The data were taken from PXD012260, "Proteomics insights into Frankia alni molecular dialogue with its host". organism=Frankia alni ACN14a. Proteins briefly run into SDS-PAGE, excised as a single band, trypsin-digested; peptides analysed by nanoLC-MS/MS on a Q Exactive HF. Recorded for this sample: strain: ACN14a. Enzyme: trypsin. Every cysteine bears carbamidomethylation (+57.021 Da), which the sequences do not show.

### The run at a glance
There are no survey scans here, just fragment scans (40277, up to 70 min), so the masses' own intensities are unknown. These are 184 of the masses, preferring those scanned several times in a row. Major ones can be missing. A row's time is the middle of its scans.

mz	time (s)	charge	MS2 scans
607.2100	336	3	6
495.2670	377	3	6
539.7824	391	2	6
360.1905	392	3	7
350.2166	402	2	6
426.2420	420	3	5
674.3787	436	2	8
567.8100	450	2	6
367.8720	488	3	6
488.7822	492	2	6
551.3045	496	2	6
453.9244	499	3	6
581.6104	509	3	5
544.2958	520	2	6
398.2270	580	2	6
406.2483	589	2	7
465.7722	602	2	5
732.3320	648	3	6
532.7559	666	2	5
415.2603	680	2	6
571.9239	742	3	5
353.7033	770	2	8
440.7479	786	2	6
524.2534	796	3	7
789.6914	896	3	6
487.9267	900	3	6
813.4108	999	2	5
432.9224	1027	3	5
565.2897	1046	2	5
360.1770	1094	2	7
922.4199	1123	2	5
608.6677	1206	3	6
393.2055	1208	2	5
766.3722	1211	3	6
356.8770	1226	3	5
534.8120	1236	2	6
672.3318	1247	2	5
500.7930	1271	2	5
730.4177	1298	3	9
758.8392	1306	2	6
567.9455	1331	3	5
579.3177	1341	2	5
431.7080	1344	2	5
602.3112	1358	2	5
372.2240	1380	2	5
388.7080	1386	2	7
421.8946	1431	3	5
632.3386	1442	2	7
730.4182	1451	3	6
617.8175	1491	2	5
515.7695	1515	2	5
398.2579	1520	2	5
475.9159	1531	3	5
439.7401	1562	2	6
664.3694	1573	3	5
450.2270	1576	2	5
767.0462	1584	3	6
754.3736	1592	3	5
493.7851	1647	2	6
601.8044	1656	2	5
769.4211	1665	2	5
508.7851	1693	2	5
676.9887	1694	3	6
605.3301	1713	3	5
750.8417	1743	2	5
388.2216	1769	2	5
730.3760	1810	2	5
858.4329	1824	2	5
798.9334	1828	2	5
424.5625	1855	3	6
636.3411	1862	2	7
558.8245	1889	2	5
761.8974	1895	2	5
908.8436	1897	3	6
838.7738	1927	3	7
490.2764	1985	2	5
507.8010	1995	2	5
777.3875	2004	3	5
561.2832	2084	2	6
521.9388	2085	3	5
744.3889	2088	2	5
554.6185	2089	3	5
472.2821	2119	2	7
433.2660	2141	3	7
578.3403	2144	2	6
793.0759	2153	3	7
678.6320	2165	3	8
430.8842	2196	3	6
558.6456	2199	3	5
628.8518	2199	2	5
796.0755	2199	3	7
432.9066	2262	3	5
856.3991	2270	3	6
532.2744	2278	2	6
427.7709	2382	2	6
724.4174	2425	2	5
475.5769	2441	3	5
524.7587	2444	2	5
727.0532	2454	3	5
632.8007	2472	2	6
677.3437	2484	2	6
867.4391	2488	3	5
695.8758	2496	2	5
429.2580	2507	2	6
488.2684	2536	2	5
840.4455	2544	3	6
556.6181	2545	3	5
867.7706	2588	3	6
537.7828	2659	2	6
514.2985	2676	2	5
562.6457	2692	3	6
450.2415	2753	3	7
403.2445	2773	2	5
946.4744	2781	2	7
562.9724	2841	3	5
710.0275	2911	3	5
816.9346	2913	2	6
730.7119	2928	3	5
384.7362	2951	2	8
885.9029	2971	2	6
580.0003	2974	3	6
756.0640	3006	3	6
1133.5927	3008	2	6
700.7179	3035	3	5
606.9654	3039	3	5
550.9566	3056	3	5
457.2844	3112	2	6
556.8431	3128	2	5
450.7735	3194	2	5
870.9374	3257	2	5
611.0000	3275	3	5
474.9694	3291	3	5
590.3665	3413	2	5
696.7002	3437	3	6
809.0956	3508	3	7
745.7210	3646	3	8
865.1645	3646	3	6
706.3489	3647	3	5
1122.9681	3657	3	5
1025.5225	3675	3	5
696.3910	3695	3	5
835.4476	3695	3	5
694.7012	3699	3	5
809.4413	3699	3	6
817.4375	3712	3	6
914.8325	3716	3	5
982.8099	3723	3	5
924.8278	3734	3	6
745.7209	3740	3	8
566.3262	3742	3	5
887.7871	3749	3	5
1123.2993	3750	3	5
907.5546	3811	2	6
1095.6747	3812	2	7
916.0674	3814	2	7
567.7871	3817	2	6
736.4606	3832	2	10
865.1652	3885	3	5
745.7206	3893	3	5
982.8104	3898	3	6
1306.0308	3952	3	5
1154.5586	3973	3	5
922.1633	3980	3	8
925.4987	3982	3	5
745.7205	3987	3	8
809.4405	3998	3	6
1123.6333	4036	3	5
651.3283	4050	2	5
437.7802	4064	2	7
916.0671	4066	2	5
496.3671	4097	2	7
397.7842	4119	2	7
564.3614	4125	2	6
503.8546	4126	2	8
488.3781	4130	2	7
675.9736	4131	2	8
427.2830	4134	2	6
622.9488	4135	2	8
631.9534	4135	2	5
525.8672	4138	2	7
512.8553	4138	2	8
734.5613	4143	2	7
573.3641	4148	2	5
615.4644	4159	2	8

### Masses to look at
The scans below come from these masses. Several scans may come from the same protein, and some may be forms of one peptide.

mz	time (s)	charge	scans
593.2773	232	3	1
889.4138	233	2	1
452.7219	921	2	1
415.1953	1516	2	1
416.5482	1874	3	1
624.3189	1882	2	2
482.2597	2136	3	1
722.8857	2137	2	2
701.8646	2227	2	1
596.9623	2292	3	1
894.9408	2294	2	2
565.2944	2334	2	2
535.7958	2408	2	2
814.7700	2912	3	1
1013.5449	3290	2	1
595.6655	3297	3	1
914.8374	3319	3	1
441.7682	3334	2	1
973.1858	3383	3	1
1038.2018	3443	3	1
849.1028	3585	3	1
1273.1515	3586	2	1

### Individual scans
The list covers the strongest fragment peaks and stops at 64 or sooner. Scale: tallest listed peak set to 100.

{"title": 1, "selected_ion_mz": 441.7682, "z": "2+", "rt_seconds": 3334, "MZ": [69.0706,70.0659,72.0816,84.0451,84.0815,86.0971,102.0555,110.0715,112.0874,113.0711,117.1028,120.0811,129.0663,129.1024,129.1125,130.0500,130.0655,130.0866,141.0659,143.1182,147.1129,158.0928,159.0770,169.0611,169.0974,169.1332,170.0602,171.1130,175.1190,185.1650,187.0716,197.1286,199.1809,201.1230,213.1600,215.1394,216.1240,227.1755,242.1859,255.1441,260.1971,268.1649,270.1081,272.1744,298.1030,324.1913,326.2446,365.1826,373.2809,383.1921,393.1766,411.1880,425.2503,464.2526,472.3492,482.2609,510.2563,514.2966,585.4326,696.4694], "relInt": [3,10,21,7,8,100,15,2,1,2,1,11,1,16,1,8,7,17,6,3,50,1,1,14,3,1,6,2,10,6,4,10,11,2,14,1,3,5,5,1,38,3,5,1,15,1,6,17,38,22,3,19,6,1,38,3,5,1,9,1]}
Peak identities: y1 +K (147.1129), y2 +L (260.1971), y3 +L (373.2809), y4 +V (472.3492), y5 +I (585.4326), b2 +[-17.0265]-QG (169.0611), b3 +E (298.1030), b4 +I (411.1880), b5 +V (510.2563), y1-H2O (129.1024), y1-NH3 (130.0866), y2-H2O (242.1859), y6-H2O (696.4694), b4-H2O (393.1766), a1 (84.0451), a2 (141.0659), a3 (270.1081), a4 (383.1921), a5 (482.2609), internal GE-CO (159.0770), internal IV-CO (185.1650), internal GE (187.0716), internal LL-CO (199.1809), internal IV (213.1600), internal LL (227.1755), internal IVL (326.2446), imm V (72.0816), imm K-NH3 (84.0815), imm L/I (86.0971), imm E (102.0555)
Proposed sequence: [-17.0265]-QGEIVLLK
Confidence: 0.99
Other possibilities: nothing close
Protein: Proteasome-associated ATPase (arc, Q0RLU1)

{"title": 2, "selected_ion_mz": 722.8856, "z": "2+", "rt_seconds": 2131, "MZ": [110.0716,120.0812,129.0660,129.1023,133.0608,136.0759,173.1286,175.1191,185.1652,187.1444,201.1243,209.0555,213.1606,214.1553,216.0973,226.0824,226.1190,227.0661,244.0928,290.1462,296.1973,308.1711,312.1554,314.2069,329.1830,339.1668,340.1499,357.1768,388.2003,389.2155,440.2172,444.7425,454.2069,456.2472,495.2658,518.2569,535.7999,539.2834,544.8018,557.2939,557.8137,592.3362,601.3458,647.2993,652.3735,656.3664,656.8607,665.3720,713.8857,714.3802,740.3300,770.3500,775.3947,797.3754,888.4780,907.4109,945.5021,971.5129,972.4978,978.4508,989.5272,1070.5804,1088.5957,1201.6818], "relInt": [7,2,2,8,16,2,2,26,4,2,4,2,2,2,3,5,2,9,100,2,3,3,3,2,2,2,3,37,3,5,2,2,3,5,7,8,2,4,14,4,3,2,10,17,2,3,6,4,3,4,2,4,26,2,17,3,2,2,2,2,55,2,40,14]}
Peak identities: y1 +R (175.1191), y2 +D (290.1462), y3 +V (389.2155), y4 +E (518.2569), y5 +E (647.2993), y6 +K (775.3947), y6++ (388.2003), y7 +L (888.4780), y7++ (444.7425), y8 +T (989.5272), y8++ (495.2658), y9 +V (1088.5957), y9++ (544.8018), y10 +I (1201.6818), y10++ (601.3458), y11++ +Q (665.3720), b2 +DQ (244.0928), b3 +I (357.1768), b4 +V (456.2472), b5 +T (557.2939), y8-H2O (971.5129), y8-NH3 (972.4978), y9-H2O (1070.5804), y9-H2O++ (535.7999), y10-H2O++ (592.3362), y11-H2O++ (656.3664), y11-NH3++ (656.8607), b2-H2O (226.0824), b2-NH3 (227.0661), b3-H2O (339.1668), b3-NH3 (340.1499), b5-H2O (539.2834), b6-H2O (652.3735), a2 (216.0973), a3 (329.1830), prec-H2O++ (713.8857), internal VT-CO (173.1286), internal IV-CO (185.1652), internal VT (201.1243), internal IV (213.1606), internal IVT-H2O (296.1973), internal IVT (314.2069)
Proposed sequence: DQIVTLKEEVDR
Confidence: 0.99
Other possibilities: nothing close
Protein: Proteasome-associated ATPase (arc, Q0RLU1)

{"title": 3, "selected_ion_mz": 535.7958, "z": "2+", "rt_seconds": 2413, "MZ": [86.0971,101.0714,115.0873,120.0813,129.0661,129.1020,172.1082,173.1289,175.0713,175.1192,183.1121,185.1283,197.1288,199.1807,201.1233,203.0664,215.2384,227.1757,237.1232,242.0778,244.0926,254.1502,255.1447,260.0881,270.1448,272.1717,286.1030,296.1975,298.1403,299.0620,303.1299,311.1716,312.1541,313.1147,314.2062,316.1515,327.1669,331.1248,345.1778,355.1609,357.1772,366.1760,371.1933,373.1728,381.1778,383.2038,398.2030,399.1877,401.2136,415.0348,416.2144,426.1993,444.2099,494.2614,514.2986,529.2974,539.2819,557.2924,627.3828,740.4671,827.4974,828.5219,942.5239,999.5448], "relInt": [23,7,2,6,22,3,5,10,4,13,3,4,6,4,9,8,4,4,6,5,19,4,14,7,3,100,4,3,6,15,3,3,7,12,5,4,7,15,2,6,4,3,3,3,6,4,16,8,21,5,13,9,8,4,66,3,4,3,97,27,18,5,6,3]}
Peak identities: y1 +R (175.1192), y2 +P (272.1717), y3 +E (401.2136), y4 +I (514.2986), y5 +L (627.3828), y6 +L (740.4671), y7 +S (827.4974), y8 +D (942.5239), y9 +G (999.5448), b2 +AG (129.0661), b3 +D (244.0926), b4 +S (331.1248), b5 +L (444.2099), b6 +L (557.2924), y2-NH3 (255.1447), y3-H2O (383.2038), b4-H2O (313.1147), b5-H2O (426.1993), b6-H2O (539.2819), a2 (101.0714), a4 (303.1299), a5 (416.2144), a6 (529.2974), internal SL-CO (173.1289), internal DS-CO (175.0713), internal SL-H2O (183.1121), internal LL-CO (199.1807), internal SL (201.1233), internal DS (203.0664), internal LL (227.1757), internal GDS-H2O (242.0778), internal GDS (260.0881), internal SLL-H2O (296.1975), internal DSL-H2O (298.1403), internal SLL (314.2062), internal DSL (316.1515), internal GDSL (373.1728), imm L/I (86.0971)
Proposed sequence: AGDSLLIEPR
Confidence: 0.99
Other possibilities: nothing close
Protein: Proteasome-associated ATPase (arc, Q0RLU1)

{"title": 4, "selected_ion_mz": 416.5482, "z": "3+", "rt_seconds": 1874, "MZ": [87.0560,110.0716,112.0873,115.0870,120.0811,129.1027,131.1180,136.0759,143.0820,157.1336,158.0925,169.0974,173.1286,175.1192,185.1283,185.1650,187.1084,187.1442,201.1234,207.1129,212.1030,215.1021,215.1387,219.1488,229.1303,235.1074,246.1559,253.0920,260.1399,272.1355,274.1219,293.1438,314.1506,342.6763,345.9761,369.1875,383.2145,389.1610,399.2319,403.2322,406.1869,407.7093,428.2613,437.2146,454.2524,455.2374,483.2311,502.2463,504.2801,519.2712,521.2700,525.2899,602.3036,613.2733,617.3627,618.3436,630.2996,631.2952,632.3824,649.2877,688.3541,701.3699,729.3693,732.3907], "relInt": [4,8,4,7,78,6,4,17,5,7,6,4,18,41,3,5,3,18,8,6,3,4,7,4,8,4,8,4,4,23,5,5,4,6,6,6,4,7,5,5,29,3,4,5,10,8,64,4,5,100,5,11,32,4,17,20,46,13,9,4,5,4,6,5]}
Peak identities: y1 +R (175.1192), y2 +A (246.1559), y3 +C (406.1869), y4 +L (519.2712), y4++ (260.1399), y5 +V (618.3436), b2 +RD (272.1355), b3 +P (369.1875), b4 +N (483.2311), b5 +F (630.2996), b6 +V (729.3693), y1-NH3 (158.0925), y2-NH3 (229.1303), y3-NH3 (389.1610), y4-NH3 (502.2463), b5-NH3 (613.2733), a4 (455.2374), a5 (602.3036), a6 (701.3699), internal PN (212.1030), internal LC (274.1219), imm N (87.0560), imm R-NH3 (112.0873), imm F (120.0811)
Proposed sequence: RDPNFVLCAR
Confidence: 0.99
Other possibilities: nothing close
Protein: Methylisocitrate lyase (prpB, Q0RFS9)

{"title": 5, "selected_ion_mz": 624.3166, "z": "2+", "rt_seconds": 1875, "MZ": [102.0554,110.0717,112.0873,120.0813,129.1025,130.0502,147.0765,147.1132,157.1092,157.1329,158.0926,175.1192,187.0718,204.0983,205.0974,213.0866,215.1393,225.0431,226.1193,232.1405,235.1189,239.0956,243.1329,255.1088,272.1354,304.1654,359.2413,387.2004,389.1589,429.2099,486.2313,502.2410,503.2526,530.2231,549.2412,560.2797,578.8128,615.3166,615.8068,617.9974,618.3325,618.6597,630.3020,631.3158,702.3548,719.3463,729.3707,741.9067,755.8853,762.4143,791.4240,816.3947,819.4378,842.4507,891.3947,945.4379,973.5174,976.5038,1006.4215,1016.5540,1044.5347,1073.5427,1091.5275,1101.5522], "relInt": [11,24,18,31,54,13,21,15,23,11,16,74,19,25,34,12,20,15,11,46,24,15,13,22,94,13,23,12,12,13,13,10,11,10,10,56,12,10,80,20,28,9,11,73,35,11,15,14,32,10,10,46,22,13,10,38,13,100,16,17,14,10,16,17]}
The same neutral mass as scan 4, at another charge and at about the same time. The peaks in common include scan 4's b2, b5, b6, y1 and y5.
Peak identities: y1 +R (175.1192), y5 (618.3325), y8 +PNF (976.5038), y9 +D (1091.5275), b2 +RD (272.1354), b5 +PNF (630.3020), b6 +V (729.3707), b7 +L (842.4507), y1-H2O (157.1092), y1-NH3 (158.0926), y3-NH3 (389.1589), y4-NH3 (502.2410), b2-NH3 (255.1088), prec-H2O++ (615.3166), prec-NH3++ (615.8068), imm R-NH3 (112.0873), imm F (120.0813)
Proposed sequence: RDPNFVLCAR
Confidence: 0.99
Other possibilities: nothing close
Protein: Methylisocitrate lyase (prpB, Q0RFS9)
Likely interfering peptide: FGVENAAGGVDGR/2 at m/z 624.80, with b2 (205.0974), y2 (232.1405), b3 (304.1654), y6 (560.2797), y7 (631.3158), y8 (702.3548), y9 (816.3947), y10 (945.4379)

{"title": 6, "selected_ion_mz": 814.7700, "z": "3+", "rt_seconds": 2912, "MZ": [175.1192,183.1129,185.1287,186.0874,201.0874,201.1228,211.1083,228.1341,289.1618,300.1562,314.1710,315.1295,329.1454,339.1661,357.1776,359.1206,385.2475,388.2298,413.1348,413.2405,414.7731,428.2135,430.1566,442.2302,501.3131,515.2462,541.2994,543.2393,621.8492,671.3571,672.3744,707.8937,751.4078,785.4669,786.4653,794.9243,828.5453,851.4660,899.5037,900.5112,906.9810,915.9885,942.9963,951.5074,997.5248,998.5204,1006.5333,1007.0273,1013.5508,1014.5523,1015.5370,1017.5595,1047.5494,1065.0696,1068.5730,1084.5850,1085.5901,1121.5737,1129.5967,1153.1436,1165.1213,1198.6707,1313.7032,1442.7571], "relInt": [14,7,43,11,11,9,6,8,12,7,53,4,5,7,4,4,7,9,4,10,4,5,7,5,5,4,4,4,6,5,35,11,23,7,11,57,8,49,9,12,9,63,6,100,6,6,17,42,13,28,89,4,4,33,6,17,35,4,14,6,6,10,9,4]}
Peak identities: y1 +R (175.1192), y7 (828.5453), y7++ (414.7731), y11++ (621.8492), y12++ +T (672.3744), y13++ +A (707.8937), y14++ +S (751.4078), y15++ +S (794.9243), y16++ +L (851.4660), y17++ +E (915.9885), y18++ +A (951.5074), y19++ +Q (1015.5370), y20++ +V (1065.0696), y21++ +E (1129.5967), y22++ +A (1165.1213), b2 +LA (185.1287), b3 +E (314.1710), b4 +V (413.2405), b5 +Q (541.2994), y17-H2O++ (906.9810), y18-NH3++ (942.9963), y19-H2O++ (1006.5333), y19-NH3++ (1007.0273), a4 (385.2475), internal LS-H2O (183.1129), internal AE (201.0874), internal LS (201.1228), internal VQ (228.1341), internal AEV (300.1562), internal QAE (329.1454), internal EVQ-H2O (339.1661), internal EVQ (357.1776), internal AEVQ (428.2135), internal QAEL (442.2302)
Proposed sequence: LAEVQAELSSATGQNDRLVATLR
Confidence: 0.99
Other possibilities: nothing close
Protein: Proteasome-associated ATPase (arc, Q0RLU1)
Likely interfering peptide: ANEDLANNIGNLVNR/2 at m/z 813.91, with b2 (186.0874), y2 (289.1618), b3 (315.1295), y3 (388.2298), b4 (430.1566), y4 (501.3131), b5 (543.2393), y7 (785.4669), y8 (899.5037), y9 (1013.5508), y10 (1084.5850)

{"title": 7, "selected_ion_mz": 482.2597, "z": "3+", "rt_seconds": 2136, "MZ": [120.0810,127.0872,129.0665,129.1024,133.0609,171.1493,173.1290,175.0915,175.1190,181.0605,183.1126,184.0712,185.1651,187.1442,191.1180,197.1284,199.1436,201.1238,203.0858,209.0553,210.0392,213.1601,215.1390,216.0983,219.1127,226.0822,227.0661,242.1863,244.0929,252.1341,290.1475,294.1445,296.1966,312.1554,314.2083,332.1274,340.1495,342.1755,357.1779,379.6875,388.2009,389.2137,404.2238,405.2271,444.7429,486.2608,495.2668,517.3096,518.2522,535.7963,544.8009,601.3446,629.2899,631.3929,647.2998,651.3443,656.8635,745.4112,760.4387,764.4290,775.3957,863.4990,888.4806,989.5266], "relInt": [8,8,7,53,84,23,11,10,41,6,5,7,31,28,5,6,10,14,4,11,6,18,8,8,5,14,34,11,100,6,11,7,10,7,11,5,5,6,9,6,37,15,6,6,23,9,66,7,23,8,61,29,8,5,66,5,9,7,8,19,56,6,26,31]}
The same neutral mass as scan 2, in a different charge state and at about the same time. The peaks in common include that scan's y6, y6++, y7, y7++, y8, y8++, y9++ and y10++.
Peak identities: y1 +R (175.1190), y2 +D (290.1475), y3 +V (389.2137), y4 +E (518.2522), y5 +E (647.2998), y6 +K (775.3957), y6++ (388.2009), y7 +L (888.4806), y7++ (444.7429), y8 +T (989.5266), y8++ (495.2668), y9++ +V (544.8009), y10++ +I (601.3446), b2 +DQ (244.0929), b3 +I (357.1779), y5-H2O (629.2899), y6-NH3++ (379.6875), y8-H2O++ (486.2608), y9-H2O++ (535.7963), y11-NH3++ (656.8635), b2-H2O (226.0822), b2-NH3 (227.0661), b3-NH3 (340.1495), a2 (216.0983), internal VT-CO (173.1290), internal VT-H2O (183.1126), internal IV-CO (185.1651), internal TL-CO (187.1442), internal TL-H2O (197.1284), internal VT (201.1238), internal IV (213.1601), internal TL (215.1390), internal LK (242.1863), internal IVT-H2O (296.1966), internal IVT (314.2083)
Proposed sequence: DQIVTLKEEVDR
Confidence: 0.99
Other possibilities: nothing close
Protein: Proteasome-associated ATPase (arc, Q0RLU1)

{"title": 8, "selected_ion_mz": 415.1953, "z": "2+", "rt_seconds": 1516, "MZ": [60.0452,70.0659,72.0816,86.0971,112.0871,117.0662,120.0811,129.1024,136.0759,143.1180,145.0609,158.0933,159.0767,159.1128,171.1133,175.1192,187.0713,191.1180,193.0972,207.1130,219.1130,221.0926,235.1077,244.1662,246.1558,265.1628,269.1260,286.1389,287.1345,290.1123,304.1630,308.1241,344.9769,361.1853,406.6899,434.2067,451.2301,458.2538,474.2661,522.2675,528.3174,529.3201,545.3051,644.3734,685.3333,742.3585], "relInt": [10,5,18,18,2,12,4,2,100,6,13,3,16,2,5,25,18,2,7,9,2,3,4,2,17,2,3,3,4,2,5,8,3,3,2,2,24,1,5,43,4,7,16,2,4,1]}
Peak identities: y1 +R (175.1192), y2 +E (304.1630), y3 +F (451.2301), y4 +A (522.2675), y5 +Y (685.3333), y6 +G (742.3585), b2 +SG (145.0609), b3 +Y (308.1241), y1-NH3 (158.0933), y2-NH3 (287.1345), y3-NH3 (434.2067), b3-H2O (290.1123), a1 (60.0452), a2 (117.0662), internal AF-CO (191.1180), internal GY-CO (193.0972), internal YA-CO (207.1130), internal AF (219.1130), internal GY (221.0926), internal YA (235.1077), imm R-NH3 (112.0871), imm F (120.0811), imm Y (136.0759)
Proposed sequence: SGYAFER
Confidence: 0.99
Other possibilities: nothing close
Protein: Proteasome-associated ATPase (arc, Q0RLU1)

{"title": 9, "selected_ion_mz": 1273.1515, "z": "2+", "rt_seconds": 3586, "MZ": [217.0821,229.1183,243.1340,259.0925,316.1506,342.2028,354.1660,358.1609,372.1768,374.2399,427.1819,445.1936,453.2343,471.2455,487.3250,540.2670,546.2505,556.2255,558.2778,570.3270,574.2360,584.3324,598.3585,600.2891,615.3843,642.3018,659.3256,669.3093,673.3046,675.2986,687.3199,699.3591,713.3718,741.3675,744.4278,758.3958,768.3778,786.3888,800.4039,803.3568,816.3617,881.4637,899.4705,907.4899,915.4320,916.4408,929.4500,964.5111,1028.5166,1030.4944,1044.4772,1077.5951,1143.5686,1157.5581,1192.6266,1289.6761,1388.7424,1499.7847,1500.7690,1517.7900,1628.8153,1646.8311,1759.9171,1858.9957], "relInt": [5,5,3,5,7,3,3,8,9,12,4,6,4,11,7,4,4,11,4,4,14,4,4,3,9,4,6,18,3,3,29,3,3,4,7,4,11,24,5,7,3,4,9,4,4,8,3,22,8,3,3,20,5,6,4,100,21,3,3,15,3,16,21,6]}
Peak identities: y4 (374.2399), y5 +I (487.3250), y6 +Q (615.3843), y7 +E (744.4278), y8 +Y (907.4899), y9 +G (964.5111), y10 +I (1077.5951), y11 +D (1192.6266), y12 +P (1289.6761), y13 +V (1388.7424), y14 +E (1517.7900), y15 +E (1646.8311), y16 +L (1759.9171), y17 +V (1858.9957), b2 +SE (217.0821), b3 +V (316.1506), b4 +E (445.1936), b5 +E (574.2360), b6 +L (687.3199), b7 +V (786.3888), b8 +L (899.4705), b9 +E (1028.5166), b10 +E (1157.5581), y6-NH3 (598.3585), y14-H2O (1499.7847), y14-NH3 (1500.7690), y15-H2O (1628.8153), b4-H2O (427.1819), b5-H2O (556.2255), b6-H2O (669.3093), b7-H2O (768.3778), b8-H2O (881.4637), a6 (659.3256), a7 (758.3958), internal EV (229.1183), internal EL (243.1340), internal EE (259.0925), internal ELV (342.2028), internal EEL-H2O (354.1660), internal EVE (358.1609), internal EEL (372.1768), internal VEEL (471.2455), internal PDIGYE (675.2986)
Proposed sequence: SEVEELVLEEVPDIGYEQIGGLK
Confidence: 0.99
Other possibilities: nothing close
Protein: Proteasome-associated ATPase (arc, Q0RLU1)

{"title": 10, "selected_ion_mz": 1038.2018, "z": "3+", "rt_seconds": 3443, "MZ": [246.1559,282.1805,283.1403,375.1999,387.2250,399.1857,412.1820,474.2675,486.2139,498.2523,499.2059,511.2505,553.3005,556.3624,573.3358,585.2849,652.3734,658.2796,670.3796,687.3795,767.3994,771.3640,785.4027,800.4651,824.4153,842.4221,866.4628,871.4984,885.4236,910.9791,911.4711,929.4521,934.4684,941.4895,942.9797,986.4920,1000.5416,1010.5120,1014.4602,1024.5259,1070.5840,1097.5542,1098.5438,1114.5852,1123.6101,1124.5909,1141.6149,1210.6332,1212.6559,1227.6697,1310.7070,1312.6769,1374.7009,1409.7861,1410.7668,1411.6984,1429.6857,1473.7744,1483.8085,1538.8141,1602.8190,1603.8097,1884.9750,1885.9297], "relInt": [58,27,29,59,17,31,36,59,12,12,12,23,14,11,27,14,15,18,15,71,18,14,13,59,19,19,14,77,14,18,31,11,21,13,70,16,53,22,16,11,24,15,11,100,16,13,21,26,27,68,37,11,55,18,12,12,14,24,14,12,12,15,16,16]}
Peak identities: y2 +AR (246.1559), y3 +E (375.1999), y4 +V (474.2675), y5 +V (573.3358), y6 +N (687.3795), y7 +L (800.4651), y8 +A (871.4984), y9 +E (1000.5416), y10 +N (1114.5852), y11 +L (1227.6697), y12 +M[+15.9949] (1374.7009), y13 +V (1473.7744), y14 +E (1602.8190), y17 +PGQ (1884.9750), y17++ (942.9797), y18++ +S (986.4920), b4 (387.2250), b7 +PSV (670.3796), b8 +D (785.4027), b10 +VG (941.4895), b12 +SL (1141.6149), b19 (1885.9297), y10-NH3 (1097.5542), y12-CH4SO (1310.7070), y14-CH4SO (1538.8141), y17-CH4SO++ (910.9791), y17-NH3++ (934.4684), b3-H2O (282.1805), b6-H2O (553.3005), b7-H2O (652.3734), b8-H2O (767.3994), b9-H2O (866.4628), b11-H2O (1010.5120), b12-H2O (1123.6101), b13-H2O (1210.6332), internal PGQ (283.1403), internal PSVD (399.1857), internal PGQE (412.1820), internal PGQEV (511.2505), y14 isotope (1603.8097)
Proposed sequence: VTVSPSVDVGSLSPGQEVM[+15.9949]LNEALNVVEAR
Confidence: 0.99
Other possibilities: nothing close
Protein: Proteasome-associated ATPase (arc, Q0RLU1)

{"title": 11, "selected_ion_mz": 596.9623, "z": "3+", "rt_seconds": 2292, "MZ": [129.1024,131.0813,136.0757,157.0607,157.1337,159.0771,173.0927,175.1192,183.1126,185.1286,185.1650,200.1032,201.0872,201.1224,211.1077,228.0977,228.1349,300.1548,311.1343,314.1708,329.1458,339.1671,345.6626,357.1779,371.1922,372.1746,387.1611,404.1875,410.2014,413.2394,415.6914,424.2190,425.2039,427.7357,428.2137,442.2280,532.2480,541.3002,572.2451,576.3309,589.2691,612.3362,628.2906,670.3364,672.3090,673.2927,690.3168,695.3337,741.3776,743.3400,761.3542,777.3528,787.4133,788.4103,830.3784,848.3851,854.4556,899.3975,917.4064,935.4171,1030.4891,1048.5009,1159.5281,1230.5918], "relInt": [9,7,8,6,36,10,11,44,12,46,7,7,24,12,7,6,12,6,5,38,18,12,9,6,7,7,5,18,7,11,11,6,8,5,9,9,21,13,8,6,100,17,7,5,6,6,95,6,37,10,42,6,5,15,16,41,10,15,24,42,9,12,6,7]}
Relative to scan 6, this peptide measures about 653.42 Da lighter. Shared peaks include scan 6's b2, b3, b4, b5 and y1. Moved by the same mass, divided by the ion's charge: scan 6's y12++ to 345.6626 (y6++ here).
Peak identities: y1 +R (175.1192), y3 +ND (404.1875), y4 +Q (532.2480), y5 +G (589.2691), y6 +T (690.3168), y6++ (345.6626), y7 +A (761.3542), y8 +S (848.3851), y9 +S (935.4171), y10 +L (1048.5009), b2 +LA (185.1286), b3 +E (314.1708), b4 +V (413.2394), b5 +Q (541.3002), b6 +A (612.3362), b7 +E (741.3776), b8 +L (854.4556), y3-NH3 (387.1611), y5-NH3 (572.2451), y6-H2O (672.3090), y6-NH3 (673.2927), y7-H2O (743.3400), y7-H2O++ (372.1746), y8-H2O (830.3784), y8-H2O++ (415.6914), y9-H2O (917.4064), y10-H2O (1030.4891), y11-H2O (1159.5281), a2 (157.1337), internal SA-CO (131.0813), internal SA (159.0771), internal AT (173.0927), internal LS-H2O (183.1126), internal QA (200.1032), internal AE (201.0872), internal LS (201.1224), internal VQ (228.1349), internal AEV (300.1548), internal QAE-H2O (311.1343), internal QAE (329.1458), internal EVQ-H2O (339.1671), internal EVQ (357.1779), internal AEVQ (428.2137), internal QAEL (442.2280)
Proposed sequence: LAEVQAELSSATGQNDR
Confidence: 0.99
Other possibilities: nothing close
Protein: Proteasome-associated ATPase (arc, Q0RLU1)

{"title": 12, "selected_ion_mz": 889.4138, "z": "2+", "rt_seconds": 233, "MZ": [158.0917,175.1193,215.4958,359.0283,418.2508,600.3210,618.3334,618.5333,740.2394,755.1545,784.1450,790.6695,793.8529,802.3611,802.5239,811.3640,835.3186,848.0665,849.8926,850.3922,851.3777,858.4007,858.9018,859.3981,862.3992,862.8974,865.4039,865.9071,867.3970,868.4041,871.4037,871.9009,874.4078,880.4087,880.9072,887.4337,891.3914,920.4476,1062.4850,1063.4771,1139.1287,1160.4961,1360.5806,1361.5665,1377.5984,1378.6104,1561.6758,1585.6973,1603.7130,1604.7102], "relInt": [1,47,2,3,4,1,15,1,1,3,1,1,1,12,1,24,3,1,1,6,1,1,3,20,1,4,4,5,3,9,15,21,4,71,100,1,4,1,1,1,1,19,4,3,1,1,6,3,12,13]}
Peak identities: y1 +R (175.1193), y3 +SR (418.2508), y5 +AE (618.3334), y8 +PGD (887.4337), b11 (891.3914), b14 +PGD (1160.4961), b16 +AE (1360.5806), b18 +SR (1603.7130), b18++ (802.3611), y1-NH3 (158.0917), y5-H2O (600.3210), b18-H2O (1585.6973), b18-NH3++ (793.8529), prec-H2O++ (880.4087), prec-NH3++ (880.9072), b18 isotope (1604.7102)
Proposed sequence: SGSGSGGSTGRPGDAESRR
Confidence: 0.60
Other possibilities: nothing close
Protein: Proteasome-associated ATPase (arc, Q0RLU1), if the peptide is right

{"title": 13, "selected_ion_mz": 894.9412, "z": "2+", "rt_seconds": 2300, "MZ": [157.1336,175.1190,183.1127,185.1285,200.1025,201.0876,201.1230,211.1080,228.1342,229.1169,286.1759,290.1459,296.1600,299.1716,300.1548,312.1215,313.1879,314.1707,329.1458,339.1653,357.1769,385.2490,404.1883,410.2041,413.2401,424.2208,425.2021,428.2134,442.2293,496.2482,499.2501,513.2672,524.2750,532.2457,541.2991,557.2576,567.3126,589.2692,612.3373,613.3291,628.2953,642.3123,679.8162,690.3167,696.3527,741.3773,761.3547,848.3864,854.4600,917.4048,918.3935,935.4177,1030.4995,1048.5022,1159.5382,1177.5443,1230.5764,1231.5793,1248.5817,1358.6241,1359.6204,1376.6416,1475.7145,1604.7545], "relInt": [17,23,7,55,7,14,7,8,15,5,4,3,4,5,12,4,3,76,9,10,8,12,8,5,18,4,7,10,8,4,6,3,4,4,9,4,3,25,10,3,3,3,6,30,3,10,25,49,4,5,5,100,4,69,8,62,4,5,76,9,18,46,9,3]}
Same neutral mass as scan 11, at another charge and at about the same time. Shared peaks include that scan's y3, y4, y5, y6, y7, y8, y9 and y10.
Peak identities: y1 +R (175.1190), y2 +D (290.1459), y3 +N (404.1883), y4 +Q (532.2457), y5 +G (589.2692), y6 +T (690.3167), y7 +A (761.3547), y8 +S (848.3864), y9 +S (935.4177), y10 +L (1048.5022), y11 +E (1177.5443), y12 +A (1248.5817), y13 +Q (1376.6416), y14 +V (1475.7145), y15 +E (1604.7545), b2 +LA (185.1285), b3 +E (314.1707), b4 +V (413.2401), b5 +Q (541.2991), b6 +A (612.3373), b7 +E (741.3773), b8 +L (854.4600), y9-H2O (917.4048), y9-NH3 (918.3935), y10-H2O (1030.4995), y11-H2O (1159.5382), y12-H2O (1230.5764), y13-H2O (1358.6241), y13-NH3 (1359.6204), y13-H2O++ (679.8162), b3-H2O (296.1600), b5-NH3 (524.2750), a2 (157.1336), a3 (286.1759), internal LS-H2O (183.1127), internal QA (200.1025), internal AE (201.0876), internal LS (201.1230), internal EV-H2O (211.1080), internal VQ (228.1342), internal EV (229.1169), internal VQA (299.1716), internal AEV (300.1548), internal QAE (329.1458), internal EVQ-H2O (339.1653), internal EVQ (357.1769), internal AEVQ (428.2134), internal QAEL (442.2293), y12-H2O isotope (1231.5793)
Proposed sequence: LAEVQAELSSATGQNDR
Confidence: 0.99
Other possibilities: nothing close
Protein: Proteasome-associated ATPase (arc, Q0RLU1)

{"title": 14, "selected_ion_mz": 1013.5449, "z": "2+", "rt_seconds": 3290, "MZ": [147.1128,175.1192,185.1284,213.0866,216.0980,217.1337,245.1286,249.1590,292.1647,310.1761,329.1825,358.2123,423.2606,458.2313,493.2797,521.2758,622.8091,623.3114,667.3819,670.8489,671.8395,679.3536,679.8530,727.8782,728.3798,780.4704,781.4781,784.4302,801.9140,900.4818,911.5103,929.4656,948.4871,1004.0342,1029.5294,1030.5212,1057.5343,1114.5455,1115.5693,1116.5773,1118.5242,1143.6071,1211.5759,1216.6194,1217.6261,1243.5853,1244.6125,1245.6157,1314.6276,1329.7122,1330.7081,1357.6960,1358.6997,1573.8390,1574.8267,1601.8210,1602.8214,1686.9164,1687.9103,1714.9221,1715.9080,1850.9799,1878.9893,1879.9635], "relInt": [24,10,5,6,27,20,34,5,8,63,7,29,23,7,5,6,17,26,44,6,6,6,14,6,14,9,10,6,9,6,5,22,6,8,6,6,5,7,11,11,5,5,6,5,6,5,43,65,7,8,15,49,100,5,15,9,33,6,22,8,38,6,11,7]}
Peak identities: y1 +K (147.1128), y2 +Y (310.1761), y3 +L (423.2606), y5 +PF (667.3819), y6 +L (780.4704), b2 +SQ (216.0980), b3 +I (329.1825), b8 (929.4656), b10 +SV (1115.5693), b11 +E (1244.6125), b11++ (622.8091), b12 +L (1357.6960), b12++ (679.3536), b13++ +P (727.8782), b14 +F (1601.8210), y2-H2O (292.1647), a11 (1216.6194), prec-NH3++ (1004.0342), internal LPF (358.2123), internal PFLY (521.2758), b11++ isotope (623.3114), b12++ isotope (679.8530), b13++ isotope (728.3798), y6 isotope (781.4781), b10 isotope (1116.5773), a11 isotope (1217.6261), b11 isotope (1245.6157), b12 isotope (1358.6997), b14 isotope (1602.8214)
Proposed sequence: SQIESIRDSVELPFLYK at M+2
Confidence: 0.99
Other possibilities: nothing close
Protein: Proteasome-associated ATPase (arc, Q0RLU1)

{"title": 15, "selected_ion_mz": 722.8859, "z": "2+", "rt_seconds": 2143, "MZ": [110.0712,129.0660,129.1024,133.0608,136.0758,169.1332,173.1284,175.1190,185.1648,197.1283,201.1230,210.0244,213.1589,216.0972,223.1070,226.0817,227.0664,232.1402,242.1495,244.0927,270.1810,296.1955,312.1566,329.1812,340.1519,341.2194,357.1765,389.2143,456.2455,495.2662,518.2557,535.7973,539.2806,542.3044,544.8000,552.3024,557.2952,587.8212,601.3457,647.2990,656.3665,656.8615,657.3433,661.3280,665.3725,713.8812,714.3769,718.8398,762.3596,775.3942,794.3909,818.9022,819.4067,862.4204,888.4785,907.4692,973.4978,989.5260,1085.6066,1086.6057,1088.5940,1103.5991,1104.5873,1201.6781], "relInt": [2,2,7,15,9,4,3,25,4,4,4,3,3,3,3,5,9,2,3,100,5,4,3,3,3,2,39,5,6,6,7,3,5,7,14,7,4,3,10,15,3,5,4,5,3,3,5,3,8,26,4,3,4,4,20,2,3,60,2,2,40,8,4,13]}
The same neutral mass as scan 7, at another charge and at about the same time. The peaks in common include scan 7's y4, y5, y6, y7, y8, y8++, y9++ and y10++.
Peak identities: y1 +R (175.1190), y3 +VD (389.2143), y4 +E (518.2557), y5 +E (647.2990), y6 +K (775.3942), y7 +L (888.4785), y8 +T (989.5260), y8++ (495.2662), y9 +V (1088.5940), y9++ (544.8000), y10 +I (1201.6781), y10++ (601.3457), y11++ +Q (665.3725), b2 +DQ (244.0927), b3 +I (357.1765), b4 +V (456.2455), b5 +T (557.2952), y9-H2O++ (535.7973), y11-H2O++ (656.3665), y11-NH3++ (656.8615), b2-H2O (226.0817), b2-NH3 (227.0664), b3-NH3 (340.1519), b5-H2O (539.2806), a2 (216.0972), a3 (329.1812), prec-H2O++ (713.8812), prec-NH3++ (714.3769), internal VT-CO (173.1284), internal IV-CO (185.1648), internal VT (201.1230), internal IV (213.1589), internal QI (242.1495), internal QIV (341.2194)
Proposed sequence: DQIVTLKEEVDR
Confidence: 0.99
Other possibilities: nothing close
Protein: Proteasome-associated ATPase (arc, Q0RLU1)

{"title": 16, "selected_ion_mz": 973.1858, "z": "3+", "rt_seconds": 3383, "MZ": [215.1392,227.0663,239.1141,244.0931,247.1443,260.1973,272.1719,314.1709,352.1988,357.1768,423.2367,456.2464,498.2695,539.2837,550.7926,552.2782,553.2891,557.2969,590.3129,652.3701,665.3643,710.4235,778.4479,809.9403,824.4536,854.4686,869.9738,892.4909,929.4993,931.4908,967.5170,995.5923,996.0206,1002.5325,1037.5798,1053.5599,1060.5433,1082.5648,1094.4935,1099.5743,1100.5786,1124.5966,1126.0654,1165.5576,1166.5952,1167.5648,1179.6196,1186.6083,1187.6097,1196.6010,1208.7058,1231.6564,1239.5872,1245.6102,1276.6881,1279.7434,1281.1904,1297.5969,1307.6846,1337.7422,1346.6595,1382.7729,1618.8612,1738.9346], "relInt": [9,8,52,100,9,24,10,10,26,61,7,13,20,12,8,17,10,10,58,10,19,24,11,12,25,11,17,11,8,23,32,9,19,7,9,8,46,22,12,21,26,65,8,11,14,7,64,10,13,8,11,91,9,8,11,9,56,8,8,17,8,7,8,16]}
Compared with scan 7, this peptide measures about 1472.78 Da heavier. Recurring here: that scan's b2 and b3. Moved by the same mass, divided by the ion's charge: that scan's y6++ to 1124.5966 (y20++ here), y8++ to 1231.6564 (y22++ here), y9++ to 1281.1904 (y23++ here), y10++ to 1337.7422 (y24++ here).
Peak identities: y10 (1082.5648), y11 +P (1179.6196), y11++ (590.3129), y12 +Q (1307.6846), y15++ +RLA (824.4536), y18++ +EVD (996.0206), y19++ +E (1060.5433), y20++ +K (1124.5966), y22++ +TL (1231.6564), y23++ +V (1281.1904), y23+++ (854.4686), y24++ +I (1337.7422), b2 +DQ (244.0931), b3 +I (357.1768), b4 +V (456.2464), b5 +T (557.2969), b15 (1738.9346), b15++ (869.9738), b2-NH3 (227.0663), b5-H2O (539.2837), b6-H2O (652.3701), prec-NH3+++ (967.5170), internal TL (215.1392), internal FV (247.1443)
Proposed sequence: DQIVTLKEEVDRLAQPPSGYGIFVSR
Confidence: 0.90
Other possibilities: nothing close
Protein: Proteasome-associated ATPase (arc, Q0RLU1)

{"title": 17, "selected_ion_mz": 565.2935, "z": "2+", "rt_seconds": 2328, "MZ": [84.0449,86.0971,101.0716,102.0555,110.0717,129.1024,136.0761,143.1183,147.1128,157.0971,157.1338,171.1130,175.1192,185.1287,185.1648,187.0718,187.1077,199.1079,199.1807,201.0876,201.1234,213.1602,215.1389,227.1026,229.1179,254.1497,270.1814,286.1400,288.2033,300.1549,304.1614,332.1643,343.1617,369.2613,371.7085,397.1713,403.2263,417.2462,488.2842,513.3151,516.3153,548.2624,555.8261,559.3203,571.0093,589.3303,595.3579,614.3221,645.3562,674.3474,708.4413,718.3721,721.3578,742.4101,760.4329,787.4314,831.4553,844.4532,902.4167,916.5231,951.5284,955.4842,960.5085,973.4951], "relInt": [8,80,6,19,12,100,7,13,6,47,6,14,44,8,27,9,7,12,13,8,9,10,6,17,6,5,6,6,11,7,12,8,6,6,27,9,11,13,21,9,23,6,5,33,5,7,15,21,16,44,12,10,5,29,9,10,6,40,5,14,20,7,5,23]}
Peak identities: y1 +R (175.1192), y2 +E (304.1614), y3 +I (417.2462), y4 +A (488.2842), y5 +A (559.3203), y6 +D (674.3474), y7 +L (787.4314), y8 +G (844.4532), y9 +E (973.4951), b2 +GV (157.0971), b3 +E (286.1400), b4 +G (343.1617), a2 (129.1024), internal GL-CO (143.1183), internal AI-CO (157.1338), internal GL (171.1130), internal AI (185.1287), internal EG (187.0718), internal VE-CO (201.1234), internal VE (229.1179), internal EGL (300.1549), imm E-H2O (84.0449), imm L/I (86.0971), imm E (102.0555)
Proposed sequence: GVEGLDAAIER
Confidence: 0.99
Other possibilities: nothing close
Protein: Methylisocitrate lyase (prpB, Q0RFS9)

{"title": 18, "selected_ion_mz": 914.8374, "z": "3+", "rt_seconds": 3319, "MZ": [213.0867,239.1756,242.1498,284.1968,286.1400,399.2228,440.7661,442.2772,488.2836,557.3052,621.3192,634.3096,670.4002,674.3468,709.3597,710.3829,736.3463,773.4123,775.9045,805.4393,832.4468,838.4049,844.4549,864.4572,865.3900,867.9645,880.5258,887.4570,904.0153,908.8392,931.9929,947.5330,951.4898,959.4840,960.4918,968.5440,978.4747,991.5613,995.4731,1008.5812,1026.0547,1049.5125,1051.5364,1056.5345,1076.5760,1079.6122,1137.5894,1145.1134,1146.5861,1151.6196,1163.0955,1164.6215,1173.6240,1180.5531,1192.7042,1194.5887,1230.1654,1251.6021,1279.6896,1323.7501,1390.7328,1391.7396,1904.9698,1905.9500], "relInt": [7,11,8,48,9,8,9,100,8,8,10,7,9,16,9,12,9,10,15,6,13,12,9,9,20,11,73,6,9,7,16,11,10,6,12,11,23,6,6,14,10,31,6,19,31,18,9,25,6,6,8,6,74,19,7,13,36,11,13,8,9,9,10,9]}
Peak identities: y4 (442.2772), y5 +D (557.3052), y8 +PLL (880.5258), y8++ (440.7661), y9 +Q (1008.5812), y10 +A (1079.6122), y11 +L (1192.7042), y12 +M (1323.7501), y16++ (904.0153), y17++ +E (968.5440), y18++ +D (1026.0547), y19++ +T (1076.5760), y20++ +H (1145.1134), y21++ +G (1173.6240), y22++ +I (1230.1654), y23++ +V (1279.6896), b3 +ALV (284.1968), b13++ (710.3829), b14++ +M (775.9045), b15++ +L (832.4468), b16++ +A (867.9645), b17++ +Q (931.9929), y9-NH3 (991.5613), y21-H2O++ (1164.6215), prec-H2O+++ (908.8392), internal LDG (286.1400), internal LLDG (399.2228)
Proposed sequence: ALVIGHTDEERVVMLAQPLLDGPIR
Confidence: 0.99
Other possibilities: nothing close
Protein: Proteasome-associated ATPase (arc, Q0RLU1)
Likely interfering peptide: LSGSHAGVEIGADGPSQMALEDLAMMR/3 at m/z 915.10, with y5 (621.3192), b8 (709.3597), y6 (736.3463), b9 (838.4049), y7 (865.3900), b10 (951.4898), y8 (978.4747), y9 (1049.5125), y10 (1180.5531), b14 (1251.6021)

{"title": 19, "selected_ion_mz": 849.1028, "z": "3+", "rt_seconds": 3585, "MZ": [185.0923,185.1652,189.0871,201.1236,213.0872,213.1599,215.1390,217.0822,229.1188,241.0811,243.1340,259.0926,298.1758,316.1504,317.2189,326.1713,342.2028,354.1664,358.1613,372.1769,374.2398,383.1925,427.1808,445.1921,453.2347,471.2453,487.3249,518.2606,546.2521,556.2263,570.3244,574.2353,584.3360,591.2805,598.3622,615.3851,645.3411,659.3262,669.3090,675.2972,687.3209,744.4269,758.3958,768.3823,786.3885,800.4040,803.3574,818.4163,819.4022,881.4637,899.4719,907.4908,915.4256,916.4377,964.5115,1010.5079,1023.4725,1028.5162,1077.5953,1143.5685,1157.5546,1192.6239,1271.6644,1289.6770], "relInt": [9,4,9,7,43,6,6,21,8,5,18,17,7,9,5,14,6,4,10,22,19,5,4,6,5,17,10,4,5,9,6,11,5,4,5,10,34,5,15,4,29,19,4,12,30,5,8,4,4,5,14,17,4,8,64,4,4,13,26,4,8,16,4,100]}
The same neutral mass as scan 9, at another charge and at about the same time. Shared peaks include scan 9's y5, y6, y7, y8, y9, y10, y11 and y12.
Peak identities: y3 +GLK (317.2189), y4 +G (374.2398), y5 +I (487.3249), y6 +Q (615.3851), y7 +E (744.4269), y8 +Y (907.4908), y9 +G (964.5115), y10 +I (1077.5953), y11 +D (1192.6239), y12 +P (1289.6770), y12++ (645.3411), b2 +SE (217.0822), b3 +V (316.1504), b4 +E (445.1921), b5 +E (574.2353), b6 +L (687.3209), b7 +V (786.3885), b8 +L (899.4719), b9 +E (1028.5162), b10 +E (1157.5546), y6-NH3 (598.3622), y12-H2O (1271.6644), b4-H2O (427.1808), b5-H2O (556.2263), b6-H2O (669.3090), b7-H2O (768.3823), b8-H2O (881.4637), b9-H2O (1010.5079), a2 (189.0871), a6 (659.3262), a7 (758.3958), internal PD-CO (185.0923), internal LV-CO (185.1652), internal EV-CO (201.1236), internal PD (213.0872), internal LV (213.1599), internal EL-CO (215.1390), internal EV (229.1188), internal EE-H2O (241.0811), internal EL (243.1340), internal EE (259.0926), internal EVP (326.1713), internal ELV (342.2028), internal EEL-H2O (354.1664), internal EVE (358.1613), internal EEL (372.1769), internal PDIG (383.1925), internal VEEL (471.2453), internal PDIGYE (675.2972)
Proposed sequence: SEVEELVLEEVPDIGYEQIGGLK
Confidence: 0.99
Other possibilities: nothing close
Protein: Proteasome-associated ATPase (arc, Q0RLU1)

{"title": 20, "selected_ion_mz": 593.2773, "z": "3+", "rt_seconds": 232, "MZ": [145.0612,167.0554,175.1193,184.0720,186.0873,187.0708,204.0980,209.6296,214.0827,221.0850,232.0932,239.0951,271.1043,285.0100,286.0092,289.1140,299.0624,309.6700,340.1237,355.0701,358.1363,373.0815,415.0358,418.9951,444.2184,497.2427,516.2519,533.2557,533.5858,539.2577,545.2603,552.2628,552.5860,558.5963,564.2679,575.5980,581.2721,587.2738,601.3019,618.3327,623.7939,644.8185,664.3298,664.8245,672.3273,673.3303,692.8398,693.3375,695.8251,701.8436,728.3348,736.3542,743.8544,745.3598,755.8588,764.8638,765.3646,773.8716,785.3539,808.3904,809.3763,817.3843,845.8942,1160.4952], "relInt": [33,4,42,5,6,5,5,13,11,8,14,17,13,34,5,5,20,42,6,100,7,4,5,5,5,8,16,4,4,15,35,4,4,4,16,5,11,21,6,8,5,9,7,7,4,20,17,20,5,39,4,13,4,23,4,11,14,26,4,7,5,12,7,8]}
Peak identities: y1 +R (175.1193), y3++ +SR (209.6296), y5 +AE (618.3327), y5++ (309.6700), y8++ +PGD (444.2184), y11++ +TGR (601.3019), y12++ +S (644.8185), y13++ +G (673.3303), y14++ +G (701.8436), y15++ +S (745.3598), y16++ +G (773.8716), y16+++ (516.2519), y17++ +S (817.3843), y17+++ (545.2603), y18++ +G (845.8942), y18+++ (564.2679), b2 +SG (145.0612), b3 +S (232.0932), b4 +G (289.1140), b14 (1160.4952), y13-H2O++ (664.3298), y13-NH3++ (664.8245), y14-H2O++ (692.8398), y14-NH3++ (693.3375), y15-H2O++ (736.3542), y16-H2O++ (764.8638), y16-NH3++ (765.3646), b3-H2O (214.0827), b4-H2O (271.1043), b5-H2O (358.1363), a3 (204.0980), prec-H2O+++ (587.2738), internal DA (187.0708)
Proposed sequence: SGSGSGGSTGRPGDAESRR
Confidence: 0.99
Other possibilities: nothing close
Protein: Proteasome-associated ATPase (arc, Q0RLU1)

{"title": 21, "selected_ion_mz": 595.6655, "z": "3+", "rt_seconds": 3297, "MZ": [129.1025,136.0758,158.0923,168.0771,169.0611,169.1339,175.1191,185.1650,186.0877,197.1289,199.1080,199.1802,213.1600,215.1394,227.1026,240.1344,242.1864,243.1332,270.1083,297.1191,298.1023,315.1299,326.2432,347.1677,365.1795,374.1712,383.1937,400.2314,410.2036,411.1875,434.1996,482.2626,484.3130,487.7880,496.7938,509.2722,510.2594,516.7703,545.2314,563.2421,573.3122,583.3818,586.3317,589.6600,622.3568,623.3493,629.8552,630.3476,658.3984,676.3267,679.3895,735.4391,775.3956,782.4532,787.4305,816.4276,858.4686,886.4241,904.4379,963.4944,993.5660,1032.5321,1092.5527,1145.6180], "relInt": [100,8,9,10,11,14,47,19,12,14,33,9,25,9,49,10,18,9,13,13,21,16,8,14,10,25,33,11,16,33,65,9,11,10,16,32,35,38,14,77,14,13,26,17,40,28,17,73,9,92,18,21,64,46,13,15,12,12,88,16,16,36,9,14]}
Peak identities: y1 +R (175.1191), y3 +GD (347.1677), y4 +S (434.1996), y5 +E (563.2421), y6 +L (676.3267), y7 +V (775.3956), y8 +E (904.4379), y9 +K (1032.5321), y9++ (516.7703), y10 +L (1145.6180), y10++ (573.3122), y11++ +L (629.8552), y12++ +V (679.3895), b2 +QG (186.0877), b3 +E (315.1299), y5-H2O (545.2314), y8-H2O (886.4241), b2-H2O (168.0771), b2-NH3 (169.0611), b3-H2O (297.1191), b3-NH3 (298.1023), b4-H2O (410.2036), b4-NH3 (411.1875), b5-H2O (509.2722), b5-NH3 (510.2594), b6-H2O (622.3568), b7-H2O (735.4391), b9-NH3 (993.5660), b9-H2O++ (496.7938), a2 (158.0923), prec-H2O+++ (589.6600), internal IV-CO (185.1650), internal IV (213.1600), internal EI-CO (215.1394), internal LK (242.1864), internal EI (243.1332), internal IVL (326.2432), internal LLKE (484.3130)
Proposed sequence: QGEIVLLKEVLESGDR
Confidence: 0.99
Other possibilities: nothing close
Protein: Proteasome-associated ATPase (arc, Q0RLU1)

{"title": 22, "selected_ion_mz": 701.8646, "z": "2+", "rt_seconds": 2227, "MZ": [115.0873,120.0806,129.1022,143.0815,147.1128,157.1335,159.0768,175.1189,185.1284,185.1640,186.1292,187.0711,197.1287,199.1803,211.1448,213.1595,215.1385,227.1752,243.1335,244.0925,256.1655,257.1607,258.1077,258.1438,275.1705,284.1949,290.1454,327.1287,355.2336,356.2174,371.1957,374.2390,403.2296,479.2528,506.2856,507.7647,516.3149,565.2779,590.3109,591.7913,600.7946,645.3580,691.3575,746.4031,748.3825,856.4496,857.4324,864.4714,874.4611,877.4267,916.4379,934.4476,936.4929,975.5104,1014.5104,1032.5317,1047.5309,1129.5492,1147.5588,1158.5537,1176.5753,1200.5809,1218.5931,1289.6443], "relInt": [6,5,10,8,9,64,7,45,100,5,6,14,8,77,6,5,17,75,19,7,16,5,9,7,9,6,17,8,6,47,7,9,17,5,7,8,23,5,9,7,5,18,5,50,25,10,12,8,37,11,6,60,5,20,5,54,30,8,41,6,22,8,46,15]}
Peak identities: y1 +R (175.1189), y2 +D (290.1454), y3 +L (403.2296), y4 +L (516.3149), y5 +E (645.3580), y6 +T (746.4031), y7 +Q (874.4611), y8 +T (975.5104), y9 +G (1032.5317), y10 +D (1147.5588), y11 +A (1218.5931), y12 +A (1289.6443), b2 +LA (185.1284), b3 +A (256.1655), b4 +D (371.1957), y7-H2O (856.4496), y7-NH3 (857.4324), y8-H2O++ (479.2528), y9-H2O++ (507.7647), y10-H2O (1129.5492), y10-H2O++ (565.2779), y11-H2O (1200.5809), y11-H2O++ (600.7946), a2 (157.1335), internal AA-CO (115.0873), internal AA (143.0815), internal GT (159.0768), internal AD (187.0711), internal EL-CO (215.1385), internal EL (243.1335), internal ADG (244.0925), internal AAD (258.1077)
Proposed sequence: LAADGTQTELLDR
Confidence: 0.99
Other possibilities: nothing close
Protein: Methylisocitrate lyase (prpB, Q0RFS9)
Likely interfering peptide: ILEIGEGTSEVQK/2 at m/z 701.87, with y1 (147.1128), b2 (227.1752), y2 (275.1705), b3 (356.2174), y3 (374.2390), y5 (590.3109), y6 (691.3575), y7 (748.3825), y8 (877.4267), y9 (934.4476), y10 (1047.5309), y11 (1176.5753)

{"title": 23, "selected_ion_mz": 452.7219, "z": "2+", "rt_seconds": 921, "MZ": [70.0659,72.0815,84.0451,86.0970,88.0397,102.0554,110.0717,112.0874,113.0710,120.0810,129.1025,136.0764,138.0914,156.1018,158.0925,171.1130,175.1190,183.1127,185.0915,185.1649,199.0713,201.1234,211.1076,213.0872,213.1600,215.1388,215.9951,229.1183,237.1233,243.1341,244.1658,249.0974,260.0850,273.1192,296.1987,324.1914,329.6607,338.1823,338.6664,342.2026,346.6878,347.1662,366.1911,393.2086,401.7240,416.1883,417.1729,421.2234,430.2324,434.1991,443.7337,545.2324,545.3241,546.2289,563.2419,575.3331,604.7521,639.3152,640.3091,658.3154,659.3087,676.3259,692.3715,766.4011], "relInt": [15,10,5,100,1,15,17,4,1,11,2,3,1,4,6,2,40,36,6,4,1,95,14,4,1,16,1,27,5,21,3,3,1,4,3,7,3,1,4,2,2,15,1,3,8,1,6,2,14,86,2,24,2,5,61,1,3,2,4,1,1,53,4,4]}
Compared with scan 21, this peptide measures about 880.55 Da lighter. Recurring here: that scan's y1, y3, y4, y5 and y6.
Peak identities: y1 +R (175.1190), y3 +GD (347.1662), y4 +S (434.1991), y5 +E (563.2419), y6 +L (676.3259), y6++ (338.6664), b2 +EV (229.1183), b3 +L (342.2026), y1-NH3 (158.0925), y2-NH3 (273.1192), y4-H2O (416.1883), y4-NH3 (417.1729), y5-H2O (545.2324), y6-H2O (658.3154), y6-H2O++ (329.6607), b2-H2O (211.1076), b3-H2O (324.1914), a1 (102.0554), a2 (201.1234), internal VL-CO (185.1649), internal VL (213.1600), internal LE-CO (215.1388), internal LE (243.1341), imm V (72.0815), imm E-H2O (84.0451), imm L/I (86.0970), imm D (88.0397), imm R-NH3 (112.0874)
Proposed sequence: EVLESGDR
Confidence: 0.99
Other possibilities: nothing close
Protein: Proteasome-associated ATPase (arc, Q0RLU1)

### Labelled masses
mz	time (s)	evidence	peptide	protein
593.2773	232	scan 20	SGSGSGGSTGRPGDAESRR	arc
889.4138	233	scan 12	SGSGSGGSTGRPGDAESRR (uncertain)	arc, if the peptide is right
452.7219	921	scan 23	EVLESGDR	arc
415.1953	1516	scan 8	SGYAFER	arc
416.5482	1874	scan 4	RDPNFVLCAR	prpB
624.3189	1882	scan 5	RDPNFVLCAR	prpB
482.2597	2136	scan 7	DQIVTLKEEVDR	arc
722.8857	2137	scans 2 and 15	DQIVTLKEEVDR	arc
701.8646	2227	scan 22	LAADGTQTELLDR	prpB
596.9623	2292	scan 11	LAEVQAELSSATGQNDR	arc
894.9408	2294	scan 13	LAEVQAELSSATGQNDR	arc
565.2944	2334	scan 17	GVEGLDAAIER	prpB
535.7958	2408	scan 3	AGDSLLIEPR	arc
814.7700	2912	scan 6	LAEVQAELSSATGQNDRLVATLR	arc
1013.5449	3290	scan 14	SQIESIRDSVELPFLYK at M+2	arc
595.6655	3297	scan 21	QGEIVLLKEVLESGDR	arc
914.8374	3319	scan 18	ALVIGHTDEERVVMLAQPLLDGPIR	arc
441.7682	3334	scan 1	[-17.0265]-QGEIVLLK	arc
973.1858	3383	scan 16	DQIVTLKEEVDRLAQPPSGYGIFVSR	arc
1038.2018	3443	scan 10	VTVSPSVDVGSLSPGQEVM[+15.9949]LNEALNVVEAR	arc
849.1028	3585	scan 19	SEVEELVLEEVPDIGYEQIGGLK	arc
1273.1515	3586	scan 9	SEVEELVLEEVPDIGYEQIGGLK	arc

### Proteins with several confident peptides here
- Scans 1, 2, 3, 6, 7, 8, 9, 10, 11, 13, 14, 15, 16, 18, 19, 20, 21 and 23: 14 peptides of Proteasome-associated ATPase (arc, Q0RLU1). These scans cover residues 6-24, 66-88, 92-117, 134-163, 168-225 and 229-268 of its 601 residues. Scan 12 may belong here too.
- Scans 4, 5, 17 and 22: 3 peptides of Methylisocitrate lyase (prpB, Q0RFS9). These scans cover residues 152-161, 166-176 and 257-269 of its 304 residues.